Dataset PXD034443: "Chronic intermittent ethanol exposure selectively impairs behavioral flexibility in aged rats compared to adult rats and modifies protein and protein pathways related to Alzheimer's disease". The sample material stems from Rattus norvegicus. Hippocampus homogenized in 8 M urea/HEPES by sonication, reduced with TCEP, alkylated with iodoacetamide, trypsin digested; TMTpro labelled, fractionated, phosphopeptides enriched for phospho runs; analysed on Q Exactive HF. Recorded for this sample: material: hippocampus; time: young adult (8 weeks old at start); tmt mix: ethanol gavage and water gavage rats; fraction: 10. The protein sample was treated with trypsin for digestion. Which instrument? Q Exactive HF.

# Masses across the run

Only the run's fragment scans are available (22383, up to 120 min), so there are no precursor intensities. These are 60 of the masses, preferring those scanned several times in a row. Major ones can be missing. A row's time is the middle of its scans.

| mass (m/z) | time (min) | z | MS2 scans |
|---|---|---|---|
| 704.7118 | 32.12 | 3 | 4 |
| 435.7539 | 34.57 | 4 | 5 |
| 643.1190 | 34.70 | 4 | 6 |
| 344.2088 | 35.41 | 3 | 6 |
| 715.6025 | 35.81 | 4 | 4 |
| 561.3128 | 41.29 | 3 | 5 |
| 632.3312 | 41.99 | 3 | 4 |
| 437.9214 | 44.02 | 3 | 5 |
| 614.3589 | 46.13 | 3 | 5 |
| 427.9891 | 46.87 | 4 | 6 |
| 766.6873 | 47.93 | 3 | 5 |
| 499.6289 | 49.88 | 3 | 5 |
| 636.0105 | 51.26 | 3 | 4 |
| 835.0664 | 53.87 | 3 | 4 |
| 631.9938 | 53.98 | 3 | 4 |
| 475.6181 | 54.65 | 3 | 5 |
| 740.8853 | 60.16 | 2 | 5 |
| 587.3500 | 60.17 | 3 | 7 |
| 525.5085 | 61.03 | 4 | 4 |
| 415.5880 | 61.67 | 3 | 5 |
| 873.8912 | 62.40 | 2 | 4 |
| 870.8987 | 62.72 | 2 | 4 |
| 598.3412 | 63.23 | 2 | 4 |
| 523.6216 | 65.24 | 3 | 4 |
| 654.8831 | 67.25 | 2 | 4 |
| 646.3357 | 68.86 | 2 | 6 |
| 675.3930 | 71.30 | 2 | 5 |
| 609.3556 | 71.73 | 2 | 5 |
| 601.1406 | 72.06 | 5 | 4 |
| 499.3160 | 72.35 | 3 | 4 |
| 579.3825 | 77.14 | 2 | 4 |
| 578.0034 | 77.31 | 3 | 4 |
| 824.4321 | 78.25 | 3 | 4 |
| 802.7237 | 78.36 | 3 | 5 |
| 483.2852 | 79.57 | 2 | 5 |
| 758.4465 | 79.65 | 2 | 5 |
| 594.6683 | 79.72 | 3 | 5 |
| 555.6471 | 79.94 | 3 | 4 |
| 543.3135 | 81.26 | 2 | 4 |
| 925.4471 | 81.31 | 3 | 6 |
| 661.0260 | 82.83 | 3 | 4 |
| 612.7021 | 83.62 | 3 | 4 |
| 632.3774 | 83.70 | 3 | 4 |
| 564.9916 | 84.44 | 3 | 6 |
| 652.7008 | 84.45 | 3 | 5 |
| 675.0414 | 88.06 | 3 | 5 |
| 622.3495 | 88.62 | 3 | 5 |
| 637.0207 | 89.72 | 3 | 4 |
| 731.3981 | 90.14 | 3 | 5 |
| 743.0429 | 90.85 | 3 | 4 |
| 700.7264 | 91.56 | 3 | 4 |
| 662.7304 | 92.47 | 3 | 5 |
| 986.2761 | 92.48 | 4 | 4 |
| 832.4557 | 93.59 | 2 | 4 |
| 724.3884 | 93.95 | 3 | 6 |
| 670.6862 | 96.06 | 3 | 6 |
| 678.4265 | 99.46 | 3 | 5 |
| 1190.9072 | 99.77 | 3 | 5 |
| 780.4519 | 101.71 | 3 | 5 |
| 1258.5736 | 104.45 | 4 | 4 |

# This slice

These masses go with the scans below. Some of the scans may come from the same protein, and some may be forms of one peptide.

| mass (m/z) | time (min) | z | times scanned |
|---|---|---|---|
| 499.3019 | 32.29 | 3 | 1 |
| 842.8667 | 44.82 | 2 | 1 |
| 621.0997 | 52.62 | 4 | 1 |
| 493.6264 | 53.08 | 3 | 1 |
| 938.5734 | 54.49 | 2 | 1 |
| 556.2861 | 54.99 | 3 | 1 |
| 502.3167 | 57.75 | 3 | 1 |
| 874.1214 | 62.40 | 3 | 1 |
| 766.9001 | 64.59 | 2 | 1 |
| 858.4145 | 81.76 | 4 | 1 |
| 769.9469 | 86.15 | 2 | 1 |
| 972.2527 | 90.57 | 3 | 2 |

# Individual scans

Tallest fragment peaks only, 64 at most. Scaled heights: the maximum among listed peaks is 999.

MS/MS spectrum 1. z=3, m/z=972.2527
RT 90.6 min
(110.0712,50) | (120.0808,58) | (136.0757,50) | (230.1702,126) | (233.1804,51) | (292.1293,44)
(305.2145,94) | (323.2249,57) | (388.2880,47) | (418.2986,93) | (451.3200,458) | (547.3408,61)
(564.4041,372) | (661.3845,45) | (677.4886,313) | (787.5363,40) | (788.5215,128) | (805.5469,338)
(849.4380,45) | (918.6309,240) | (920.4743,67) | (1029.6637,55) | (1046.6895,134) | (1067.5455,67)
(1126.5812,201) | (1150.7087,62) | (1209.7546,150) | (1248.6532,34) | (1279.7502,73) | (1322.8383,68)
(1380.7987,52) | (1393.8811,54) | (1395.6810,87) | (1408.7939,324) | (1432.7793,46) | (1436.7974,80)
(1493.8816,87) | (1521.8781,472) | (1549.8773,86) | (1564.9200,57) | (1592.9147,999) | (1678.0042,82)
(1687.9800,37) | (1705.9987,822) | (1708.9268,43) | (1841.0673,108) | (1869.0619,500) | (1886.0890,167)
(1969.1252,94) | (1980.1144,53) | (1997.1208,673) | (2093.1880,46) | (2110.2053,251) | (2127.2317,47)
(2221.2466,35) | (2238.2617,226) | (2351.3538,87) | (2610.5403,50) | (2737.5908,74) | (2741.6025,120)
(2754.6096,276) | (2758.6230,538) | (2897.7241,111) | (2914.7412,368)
Explained peaks: {"136.0757": "imm. Y", "292.1293": "internal YQ", "305.2145": "whole tag", "418.2986": "b_1", "451.3200": "y_1", "547.3408": "b_2", "564.4041": "y_2", "661.3845": "b_3", "677.4886": "y_3", "787.5363": "y_4-18", "788.5215": "y_4-17", "805.5469": "y_4", "918.6309": "y_5", "1029.6637": "y_6-17", "1046.6895": "y_6", "1150.7087": "b_5", "1209.7546": "y_7", "1279.7502": "b_6", "1322.8383": "y_8", "1380.7987": "a_7", "1393.8811": "y_9", "1408.7939": "b_7", "1493.8816": "a_8", "1521.8781": "b_8", "1564.9200": "a_9", "1592.9147": "b_9", "1678.0042": "a_10", "1687.9800": "b_10-18", "1705.9987": "b_10", "1841.0673": "a_11", "1869.0619": "b_11", "1969.1252": "a_12", "1997.1208": "b_12", "2093.1880": "b_13-17", "2110.2053": "b_13", "2221.2466": "b_14-17", "2238.2617": "b_14", "2351.3538": "b_15", "2914.7412": "p"}
First choice: (+304.21)-LENGK(+304.21)EELALYQIQLLK(+304.21) (99%)

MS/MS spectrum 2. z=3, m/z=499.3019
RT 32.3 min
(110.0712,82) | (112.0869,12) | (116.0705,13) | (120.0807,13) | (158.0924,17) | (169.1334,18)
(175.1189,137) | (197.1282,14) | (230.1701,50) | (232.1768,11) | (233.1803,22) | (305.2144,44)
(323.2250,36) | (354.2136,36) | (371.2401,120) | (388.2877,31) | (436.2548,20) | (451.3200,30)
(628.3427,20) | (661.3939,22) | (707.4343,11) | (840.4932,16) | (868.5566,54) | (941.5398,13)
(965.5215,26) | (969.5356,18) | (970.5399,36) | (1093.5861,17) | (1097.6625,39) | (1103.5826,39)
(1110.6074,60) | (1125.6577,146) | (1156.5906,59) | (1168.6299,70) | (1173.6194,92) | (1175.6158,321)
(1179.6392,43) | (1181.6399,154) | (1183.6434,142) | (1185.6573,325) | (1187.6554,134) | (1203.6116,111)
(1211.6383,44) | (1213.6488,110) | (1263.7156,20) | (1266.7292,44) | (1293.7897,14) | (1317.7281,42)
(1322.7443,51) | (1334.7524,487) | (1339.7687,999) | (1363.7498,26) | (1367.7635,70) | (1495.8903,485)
Explained peaks: {"112.0869": "imm. R-17", "158.0924": "y_1-17", "175.1189": "y_1", "305.2144": "whole tag", "354.2136": "y_3-17", "371.2401": "y_3", "436.2548": "b_1", "628.3427": "y_5", "661.3939": "b_6^2", "868.5566": "b_2", "1097.6625": "a_4", "1125.6577": "b_4", "1495.8903": "p"}
First choice: (+304.21)-MK(+304.21)QEPVR (90%)

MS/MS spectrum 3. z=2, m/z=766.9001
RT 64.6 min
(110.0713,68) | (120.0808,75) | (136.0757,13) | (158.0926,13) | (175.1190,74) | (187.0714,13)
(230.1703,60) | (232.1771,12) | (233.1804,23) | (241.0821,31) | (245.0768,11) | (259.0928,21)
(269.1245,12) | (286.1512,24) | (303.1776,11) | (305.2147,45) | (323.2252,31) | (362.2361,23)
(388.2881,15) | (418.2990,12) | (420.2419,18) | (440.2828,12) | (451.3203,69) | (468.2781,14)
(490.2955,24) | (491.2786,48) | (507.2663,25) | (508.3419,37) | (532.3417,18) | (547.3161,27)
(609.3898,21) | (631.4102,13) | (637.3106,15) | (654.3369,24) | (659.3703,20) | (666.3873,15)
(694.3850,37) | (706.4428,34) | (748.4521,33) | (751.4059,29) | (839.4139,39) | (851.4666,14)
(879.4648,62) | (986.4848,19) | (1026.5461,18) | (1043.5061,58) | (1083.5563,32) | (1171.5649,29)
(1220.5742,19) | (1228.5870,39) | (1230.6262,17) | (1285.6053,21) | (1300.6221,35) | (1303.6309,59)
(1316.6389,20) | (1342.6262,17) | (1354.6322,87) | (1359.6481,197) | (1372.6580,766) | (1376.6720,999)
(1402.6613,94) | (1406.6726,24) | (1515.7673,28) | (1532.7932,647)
Explained peaks: {"120.0808": "imm. F", "158.0926": "y_1-17", "175.1190": "y_1", "286.1512": "y_2-17", "303.1776": "y_2", "305.2147": "whole tag", "362.2361": "b_1", "490.2955": "b_2", "507.2663": "y_4", "547.3161": "b_3", "637.3106": "y_5-17", "654.3369": "y_5", "666.3873": "a_4", "694.3850": "b_4", "751.4059": "b_5", "839.4139": "y_7", "851.4666": "a_6", "879.4648": "b_6", "986.4848": "y_8", "1043.5061": "y_9", "1083.5563": "b_8", "1171.5649": "y_10", "1230.6262": "b_9", "1532.7932": "p"}
First choice: (+304.21)-GQGFGQFGFQR (99%)

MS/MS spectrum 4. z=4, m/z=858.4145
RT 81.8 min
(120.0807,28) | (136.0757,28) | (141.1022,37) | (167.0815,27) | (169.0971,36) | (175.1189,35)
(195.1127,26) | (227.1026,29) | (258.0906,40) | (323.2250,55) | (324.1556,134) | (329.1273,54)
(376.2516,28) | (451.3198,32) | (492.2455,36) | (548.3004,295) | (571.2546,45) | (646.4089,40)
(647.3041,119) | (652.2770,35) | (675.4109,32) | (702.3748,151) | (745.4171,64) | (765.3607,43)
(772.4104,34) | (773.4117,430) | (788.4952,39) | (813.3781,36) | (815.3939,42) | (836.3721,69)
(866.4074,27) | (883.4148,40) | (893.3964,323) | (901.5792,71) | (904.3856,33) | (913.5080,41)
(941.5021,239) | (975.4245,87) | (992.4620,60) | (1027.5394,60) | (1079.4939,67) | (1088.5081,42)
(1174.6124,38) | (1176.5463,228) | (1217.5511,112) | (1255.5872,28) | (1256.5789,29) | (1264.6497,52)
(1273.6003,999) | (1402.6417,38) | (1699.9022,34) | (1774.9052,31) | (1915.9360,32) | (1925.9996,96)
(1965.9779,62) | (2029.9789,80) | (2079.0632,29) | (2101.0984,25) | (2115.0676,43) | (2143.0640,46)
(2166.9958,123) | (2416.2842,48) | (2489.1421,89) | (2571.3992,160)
Explained peaks: {"120.0807": "imm. F", "141.1022": "internal AP-28", "169.0971": "internal AP", "175.1189": "y_1", "195.1127": "internal PP", "227.1026": "internal PE", "258.0906": "internal PC(+57.02)", "324.1556": "internal PPE", "329.1273": "internal PC(+57.02)A", "376.2516": "b_1", "492.2455": "internal PAPPE", "548.3004": "b_3", "571.2546": "internal PC(+57.02)ALE", "647.3041": "internal PPEPPE", "652.2770": "internal PPEPC(+57.02)A", "702.3748": "b_5", "745.4171": "a_6", "773.4117": "b_6", "836.3721": "y_6", "893.3964": "y_7", "913.5080": "a_8", "941.5021": "b_8", "992.4620": "y_8", "1079.4939": "y_9", "1176.5463": "y_10", "1255.5872": "y_11-18", "1256.5789": "y_11-17", "1264.6497": "b_11", "1273.6003": "y_11", "1402.6417": "y_12", "2166.9958": "y_19"}
First choice: (+304.21)-AGDPGAPAPPEPPEPC(+57.02)ALEPPSVGPC(+57.02)QFER (99%)

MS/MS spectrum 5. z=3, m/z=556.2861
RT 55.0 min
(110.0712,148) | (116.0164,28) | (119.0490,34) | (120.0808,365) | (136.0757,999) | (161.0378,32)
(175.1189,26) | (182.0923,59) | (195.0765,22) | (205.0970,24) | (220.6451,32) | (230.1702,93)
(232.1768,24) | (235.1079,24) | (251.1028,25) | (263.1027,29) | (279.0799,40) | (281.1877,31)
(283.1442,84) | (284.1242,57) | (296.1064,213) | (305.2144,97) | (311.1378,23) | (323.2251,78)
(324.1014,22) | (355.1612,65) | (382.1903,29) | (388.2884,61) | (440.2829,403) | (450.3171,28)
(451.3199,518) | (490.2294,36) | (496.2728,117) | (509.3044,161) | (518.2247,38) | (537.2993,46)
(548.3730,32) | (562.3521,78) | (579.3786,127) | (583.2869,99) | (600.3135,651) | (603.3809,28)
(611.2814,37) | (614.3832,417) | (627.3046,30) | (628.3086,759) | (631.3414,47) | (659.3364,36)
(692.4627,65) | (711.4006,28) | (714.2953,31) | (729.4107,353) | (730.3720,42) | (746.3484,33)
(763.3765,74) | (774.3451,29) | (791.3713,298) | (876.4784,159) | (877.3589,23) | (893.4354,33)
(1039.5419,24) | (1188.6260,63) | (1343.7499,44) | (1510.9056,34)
Explained peaks: {"120.0808": "imm. F", "136.0757": "imm. Y", "235.1079": "internal FD-28", "263.1027": "internal FD", "283.1442": "internal YF-28", "305.2144": "whole tag", "311.1378": "internal YF", "451.3199": "y_1", "600.3135": "a_2", "614.3832": "y_2", "628.3086": "b_2", "711.4006": "y_3-18", "729.4107": "y_3", "763.3765": "a_3", "791.3713": "b_3", "876.4784": "y_4", "1039.5419": "y_5"}
First choice: (+304.21)-C(+57.02)YYFDYK(+304.21) (99%)

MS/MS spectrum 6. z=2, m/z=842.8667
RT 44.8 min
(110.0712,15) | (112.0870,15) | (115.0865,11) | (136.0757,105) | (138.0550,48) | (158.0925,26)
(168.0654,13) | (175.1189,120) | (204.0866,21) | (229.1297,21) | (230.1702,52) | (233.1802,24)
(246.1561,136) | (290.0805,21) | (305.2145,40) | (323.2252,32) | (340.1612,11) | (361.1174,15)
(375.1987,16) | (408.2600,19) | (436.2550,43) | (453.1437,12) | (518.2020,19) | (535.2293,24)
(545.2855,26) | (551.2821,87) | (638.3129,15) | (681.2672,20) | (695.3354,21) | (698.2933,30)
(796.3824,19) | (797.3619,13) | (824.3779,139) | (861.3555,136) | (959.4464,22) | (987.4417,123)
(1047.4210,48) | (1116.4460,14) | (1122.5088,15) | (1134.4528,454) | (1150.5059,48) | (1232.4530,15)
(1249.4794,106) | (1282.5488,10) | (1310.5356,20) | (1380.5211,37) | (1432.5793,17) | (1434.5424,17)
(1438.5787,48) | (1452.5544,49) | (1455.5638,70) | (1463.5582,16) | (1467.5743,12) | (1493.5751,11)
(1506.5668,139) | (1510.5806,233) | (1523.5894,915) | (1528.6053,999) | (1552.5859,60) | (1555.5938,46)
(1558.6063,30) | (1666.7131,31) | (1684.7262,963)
Explained peaks: {"112.0870": "imm. R-17", "136.0757": "imm. Y", "158.0925": "y_1-17", "175.1189": "y_1", "229.1297": "y_2-17", "246.1561": "y_2", "305.2145": "whole tag", "361.1174": "internal C(+57.02)EA", "375.1987": "y_3", "408.2600": "a_1", "436.2550": "b_1", "453.1437": "internal YC(+57.02)E", "518.2020": "y_4-17", "535.2293": "y_4", "551.2821": "b_2", "638.3129": "b_3", "681.2672": "y_5-17", "695.3354": "b_4", "698.2933": "y_5", "796.3824": "a_5", "824.3779": "b_5", "861.3555": "y_6", "959.4464": "a_6", "987.4417": "b_6", "1047.4210": "y_8", "1116.4460": "y_9-18", "1122.5088": "a_7", "1134.4528": "y_9", "1150.5059": "b_7", "1232.4530": "y_10-17", "1249.4794": "y_10", "1282.5488": "a_8", "1310.5356": "b_8", "1684.7262": "p"}
First choice: (+304.21)-MDSGEYYC(+57.02)EAR (99%)

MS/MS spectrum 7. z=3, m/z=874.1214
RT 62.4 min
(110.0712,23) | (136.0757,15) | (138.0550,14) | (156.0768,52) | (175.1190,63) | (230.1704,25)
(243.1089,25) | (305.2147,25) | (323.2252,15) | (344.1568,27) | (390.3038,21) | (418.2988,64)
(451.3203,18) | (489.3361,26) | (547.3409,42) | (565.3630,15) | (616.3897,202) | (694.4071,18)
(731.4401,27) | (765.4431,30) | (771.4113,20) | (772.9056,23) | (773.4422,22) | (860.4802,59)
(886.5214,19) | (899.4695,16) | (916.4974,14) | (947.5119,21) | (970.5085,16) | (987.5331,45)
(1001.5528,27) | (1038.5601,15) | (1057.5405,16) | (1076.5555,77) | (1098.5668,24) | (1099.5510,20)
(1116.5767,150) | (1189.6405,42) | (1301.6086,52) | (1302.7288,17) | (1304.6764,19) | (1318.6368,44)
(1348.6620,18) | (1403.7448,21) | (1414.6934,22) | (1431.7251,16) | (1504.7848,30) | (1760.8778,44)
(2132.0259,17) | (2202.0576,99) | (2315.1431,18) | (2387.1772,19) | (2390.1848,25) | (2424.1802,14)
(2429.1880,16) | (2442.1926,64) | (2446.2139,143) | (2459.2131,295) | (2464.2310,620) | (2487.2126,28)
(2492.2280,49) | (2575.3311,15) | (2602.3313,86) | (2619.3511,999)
Explained peaks: {"175.1190": "y_1", "305.2147": "whole tag", "390.3038": "a_1", "418.2988": "b_1", "489.3361": "b_2", "616.3897": "y_5", "731.4401": "b_4", "771.4113": "y_7-17", "772.9056": "y_14^2", "860.4802": "b_5", "899.4695": "y_8-17", "916.4974": "y_8", "947.5119": "b_6", "970.5085": "y_9-17", "987.5331": "y_9", "1076.5555": "b_7", "1098.5668": "y_10-18", "1099.5510": "y_10-17", "1116.5767": "y_10", "1189.6405": "b_8", "1301.6086": "y_12-17", "1302.7288": "b_9", "1318.6368": "y_12", "1414.6934": "y_13-17", "1431.7251": "y_13", "1504.7848": "b_11", "1760.8778": "y_16", "2132.0259": "y_19"}
First choice: (+304.21)-IAQNESELISDEAQGDTALRR (99%)

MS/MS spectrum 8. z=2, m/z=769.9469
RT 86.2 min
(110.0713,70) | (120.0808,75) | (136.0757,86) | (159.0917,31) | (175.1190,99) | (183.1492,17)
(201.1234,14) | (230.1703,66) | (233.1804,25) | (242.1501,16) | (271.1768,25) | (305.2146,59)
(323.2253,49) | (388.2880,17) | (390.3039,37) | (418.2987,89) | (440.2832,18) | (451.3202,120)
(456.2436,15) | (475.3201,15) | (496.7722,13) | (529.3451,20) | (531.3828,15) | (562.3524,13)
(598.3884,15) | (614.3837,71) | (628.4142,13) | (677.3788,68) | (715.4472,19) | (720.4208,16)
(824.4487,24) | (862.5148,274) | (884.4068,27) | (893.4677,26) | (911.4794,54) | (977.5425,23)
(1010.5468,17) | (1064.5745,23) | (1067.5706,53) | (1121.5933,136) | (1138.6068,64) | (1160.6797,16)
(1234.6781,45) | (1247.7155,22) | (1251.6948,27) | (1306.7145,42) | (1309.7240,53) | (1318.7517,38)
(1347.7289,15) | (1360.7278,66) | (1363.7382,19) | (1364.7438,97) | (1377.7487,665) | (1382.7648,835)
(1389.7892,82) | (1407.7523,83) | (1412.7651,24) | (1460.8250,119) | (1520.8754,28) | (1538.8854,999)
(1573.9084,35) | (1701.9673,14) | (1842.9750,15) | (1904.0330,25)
Explained peaks: {"120.0808": "imm. F", "175.1190": "y_1", "242.1501": "internal GAI", "271.1768": "y_2-17", "305.2146": "whole tag", "390.3039": "a_1", "418.2987": "b_1", "475.3201": "b_2", "529.3451": "y_5", "562.3524": "b_3", "628.4142": "y_6", "677.3788": "b_4", "715.4472": "y_7", "824.4487": "b_5", "862.5148": "y_8", "893.4677": "b_6-18", "911.4794": "b_6", "977.5425": "y_9", "1010.5468": "b_7", "1064.5745": "y_10", "1067.5706": "b_8", "1121.5933": "y_11", "1138.6068": "b_9", "1251.6948": "b_10", "1538.8854": "p"}
First choice: (+304.21)-LGSDFSVGAIIR (99%)

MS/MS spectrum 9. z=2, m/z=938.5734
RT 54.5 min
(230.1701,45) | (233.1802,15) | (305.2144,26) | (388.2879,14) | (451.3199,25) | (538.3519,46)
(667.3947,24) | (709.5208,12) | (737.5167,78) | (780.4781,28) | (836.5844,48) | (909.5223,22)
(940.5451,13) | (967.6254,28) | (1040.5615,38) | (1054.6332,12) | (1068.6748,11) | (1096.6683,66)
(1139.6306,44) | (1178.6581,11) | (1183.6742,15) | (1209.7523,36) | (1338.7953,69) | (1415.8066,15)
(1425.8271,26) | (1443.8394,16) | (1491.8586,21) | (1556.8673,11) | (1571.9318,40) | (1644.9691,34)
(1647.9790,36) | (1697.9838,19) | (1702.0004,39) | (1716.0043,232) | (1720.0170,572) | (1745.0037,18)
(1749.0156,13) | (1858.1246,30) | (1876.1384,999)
Explained peaks: {"305.2144": "whole tag", "451.3199": "y_1", "538.3519": "y_2", "667.3947": "y_3", "709.5208": "a_1", "737.5167": "b_1", "780.4781": "y_4", "836.5844": "b_2", "909.5223": "y_5", "967.6254": "b_3", "1040.5615": "y_6", "1068.6748": "a_4", "1096.6683": "b_4", "1139.6306": "y_7", "1209.7523": "b_5", "1338.7953": "b_6", "1425.8271": "b_7", "1876.1384": "p"}
First choice: (+304.21)-K(+304.21)VMELESK(+304.21) (99%)

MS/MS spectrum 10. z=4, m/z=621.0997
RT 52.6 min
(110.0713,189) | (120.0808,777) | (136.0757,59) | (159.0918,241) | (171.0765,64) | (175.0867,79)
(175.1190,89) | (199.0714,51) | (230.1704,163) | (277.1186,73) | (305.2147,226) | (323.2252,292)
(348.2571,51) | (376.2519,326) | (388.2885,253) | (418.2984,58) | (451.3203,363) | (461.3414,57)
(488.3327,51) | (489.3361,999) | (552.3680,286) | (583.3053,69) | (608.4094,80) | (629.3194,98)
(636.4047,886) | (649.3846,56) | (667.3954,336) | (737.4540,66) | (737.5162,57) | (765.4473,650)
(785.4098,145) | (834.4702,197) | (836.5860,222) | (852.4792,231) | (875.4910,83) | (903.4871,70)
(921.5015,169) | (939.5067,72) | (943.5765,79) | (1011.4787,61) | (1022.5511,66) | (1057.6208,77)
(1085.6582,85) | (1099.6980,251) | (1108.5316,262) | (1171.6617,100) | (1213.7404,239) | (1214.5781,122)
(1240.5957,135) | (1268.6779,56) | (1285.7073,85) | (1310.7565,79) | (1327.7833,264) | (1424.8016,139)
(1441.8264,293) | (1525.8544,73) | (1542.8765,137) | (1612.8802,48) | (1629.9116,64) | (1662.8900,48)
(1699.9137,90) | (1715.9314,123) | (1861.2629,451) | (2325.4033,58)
Explained peaks: {"120.0808": "imm. F", "277.1186": "internal FE", "305.2147": "whole tag", "348.2571": "a_1", "376.2519": "b_1", "451.3203": "y_1", "461.3414": "a_2", "489.3361": "b_2", "552.3680": "y_2", "608.4094": "a_3", "636.4047": "b_3", "649.3846": "y_3-18", "667.3954": "y_3", "737.4540": "a_4", "765.4473": "b_4", "834.4702": "b_5-18", "852.4792": "b_5", "921.5015": "b_6-18", "939.5067": "b_6", "1022.5511": "b_7-18", "1099.6980": "y_4", "1213.7404": "y_5", "1310.7565": "y_6-17", "1327.7833": "y_6", "1424.8016": "y_7-17", "1441.8264": "y_7", "1525.8544": "y_8-17", "1542.8765": "y_8", "1612.8802": "y_9-17", "1629.9116": "y_9", "1699.9137": "y_10-17"}
First choice: (+304.21)-ALFESSTNNNK(+304.21)DTK(+304.21) (99%)

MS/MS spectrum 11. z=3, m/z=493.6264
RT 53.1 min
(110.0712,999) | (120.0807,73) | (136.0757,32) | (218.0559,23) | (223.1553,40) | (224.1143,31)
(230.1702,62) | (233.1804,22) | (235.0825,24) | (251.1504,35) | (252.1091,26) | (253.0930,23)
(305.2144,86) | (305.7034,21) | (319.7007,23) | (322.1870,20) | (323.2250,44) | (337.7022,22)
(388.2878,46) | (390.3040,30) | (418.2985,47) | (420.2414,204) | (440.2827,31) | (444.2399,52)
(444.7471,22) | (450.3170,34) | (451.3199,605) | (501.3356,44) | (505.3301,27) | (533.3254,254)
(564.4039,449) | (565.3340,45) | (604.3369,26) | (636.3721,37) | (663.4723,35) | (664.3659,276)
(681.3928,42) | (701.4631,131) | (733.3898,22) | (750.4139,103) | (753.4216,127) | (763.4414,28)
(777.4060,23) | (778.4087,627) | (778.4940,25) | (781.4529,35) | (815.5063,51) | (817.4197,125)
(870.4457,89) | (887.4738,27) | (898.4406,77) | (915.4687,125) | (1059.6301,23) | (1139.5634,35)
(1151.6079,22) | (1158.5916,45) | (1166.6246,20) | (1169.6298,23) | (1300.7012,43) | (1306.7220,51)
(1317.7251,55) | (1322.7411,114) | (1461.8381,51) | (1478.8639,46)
Explained peaks: {"110.0712": "imm. H", "223.1553": "internal HL-28", "224.1143": "internal NH-28", "251.1504": "internal HL", "252.1091": "internal NH", "305.2144": "whole tag", "420.2414": "b_1", "451.3199": "y_1", "505.3301": "a_2", "533.3254": "b_2", "564.4039": "y_2", "636.3721": "a_3", "664.3659": "b_3", "701.4631": "y_3", "750.4139": "a_4", "778.4087": "b_4", "815.5063": "y_4", "887.4738": "a_5", "898.4406": "b_5-17", "915.4687": "b_5", "1059.6301": "y_6", "1478.8639": "p"}
First choice: (+304.21)-DLMNHLK(+304.21) (99%)

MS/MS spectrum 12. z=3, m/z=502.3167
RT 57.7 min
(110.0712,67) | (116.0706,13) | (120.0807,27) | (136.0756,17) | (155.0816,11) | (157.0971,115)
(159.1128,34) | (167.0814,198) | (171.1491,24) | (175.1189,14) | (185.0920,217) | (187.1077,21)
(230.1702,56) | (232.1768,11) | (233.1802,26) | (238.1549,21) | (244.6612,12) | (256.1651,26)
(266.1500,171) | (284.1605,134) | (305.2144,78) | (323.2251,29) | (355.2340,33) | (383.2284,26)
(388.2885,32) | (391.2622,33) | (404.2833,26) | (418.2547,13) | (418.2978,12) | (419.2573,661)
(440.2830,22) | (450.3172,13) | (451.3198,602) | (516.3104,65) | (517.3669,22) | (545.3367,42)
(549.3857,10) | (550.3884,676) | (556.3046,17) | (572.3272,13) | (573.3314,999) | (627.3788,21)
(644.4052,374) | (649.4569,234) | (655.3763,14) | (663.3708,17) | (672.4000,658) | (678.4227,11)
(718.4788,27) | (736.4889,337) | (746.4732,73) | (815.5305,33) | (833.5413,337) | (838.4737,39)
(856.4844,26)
Explained peaks: {"155.0816": "internal PG", "157.0971": "internal GV", "159.1128": "internal SV-28", "167.0814": "internal PS-18", "185.0920": "internal PS", "187.1077": "internal SV", "266.1500": "internal VPS-18", "284.1605": "internal VPS", "305.2144": "whole tag", "383.2284": "internal VPSV", "391.2622": "a_1", "419.2573": "b_1", "451.3198": "y_1", "516.3104": "b_2", "545.3367": "a_3", "550.3884": "y_2", "556.3046": "b_3-17", "573.3314": "b_3", "644.4052": "a_4", "649.4569": "y_3", "655.3763": "b_4-17", "672.4000": "b_4", "718.4788": "y_4-18", "736.4889": "y_4", "815.5305": "y_5-18", "833.5413": "y_5", "838.4737": "b_6-18", "856.4844": "b_6"}
First choice: (+304.21)-NPGVPSVVK(+304.21) (99%)

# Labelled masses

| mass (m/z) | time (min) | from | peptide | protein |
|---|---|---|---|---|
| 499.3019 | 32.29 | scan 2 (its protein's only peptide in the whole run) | (+304.21)-MK(+304.21)QEPVR | Rhob (rests on one peptide) |
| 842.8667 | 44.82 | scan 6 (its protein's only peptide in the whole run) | (+304.21)-MDSGEYYC(+57.02)EAR | Jam2 (rests on one peptide) |
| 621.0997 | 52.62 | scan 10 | (+304.21)-ALFESSTNNNK(+304.21)DTK(+304.21) | Unconventional myosin-VI (A6I1N7) |
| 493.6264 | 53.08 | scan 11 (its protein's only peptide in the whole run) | (+304.21)-DLMNHLK(+304.21) | Jak1 (rests on one peptide) |
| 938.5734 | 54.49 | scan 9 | (+304.21)-K(+304.21)VMELESK(+304.21) | Pafah1b1 |
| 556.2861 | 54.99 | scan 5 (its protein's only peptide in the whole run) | (+304.21)-C(+57.02)YYFDYK(+304.21) | Psmd8 (rests on one peptide) |
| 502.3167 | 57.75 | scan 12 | (+304.21)-NPGVPSVVK(+304.21) | Rptor |
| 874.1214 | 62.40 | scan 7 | (+304.21)-IAQNESELISDEAQGDTALRR | Unconventional myosin-VI (A6I1N7) |
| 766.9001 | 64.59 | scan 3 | (+304.21)-GQGFGQFGFQR | Csmd2 |
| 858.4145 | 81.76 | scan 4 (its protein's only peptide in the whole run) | (+304.21)-AGDPGAPAPPEPPEPC(+57.02)ALEPPSVGPC(+57.02)QFER | Mxra7 (rests on one peptide) |
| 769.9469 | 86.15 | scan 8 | (+304.21)-LGSDFSVGAIIR | Csmd2 |
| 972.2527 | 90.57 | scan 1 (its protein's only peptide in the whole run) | (+304.21)-LENGK(+304.21)EELALYQIQLLK(+304.21) | Coasy (rests on one peptide) |

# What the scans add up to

- Scans 3 and 8: 2 peptides of CUB and Sushi multiple domains 2 (Csmd2, A0ABK0LJ80). These scans cover residues 1820-1831 and 3530-3540 of its 3640 residues.
- Scans 7 and 10: 2 peptides of Unconventional myosin-VI (RGD1560646_predicted, A6I1N7). These scans cover residues 537-550 and 934-954 of its 1180 residues.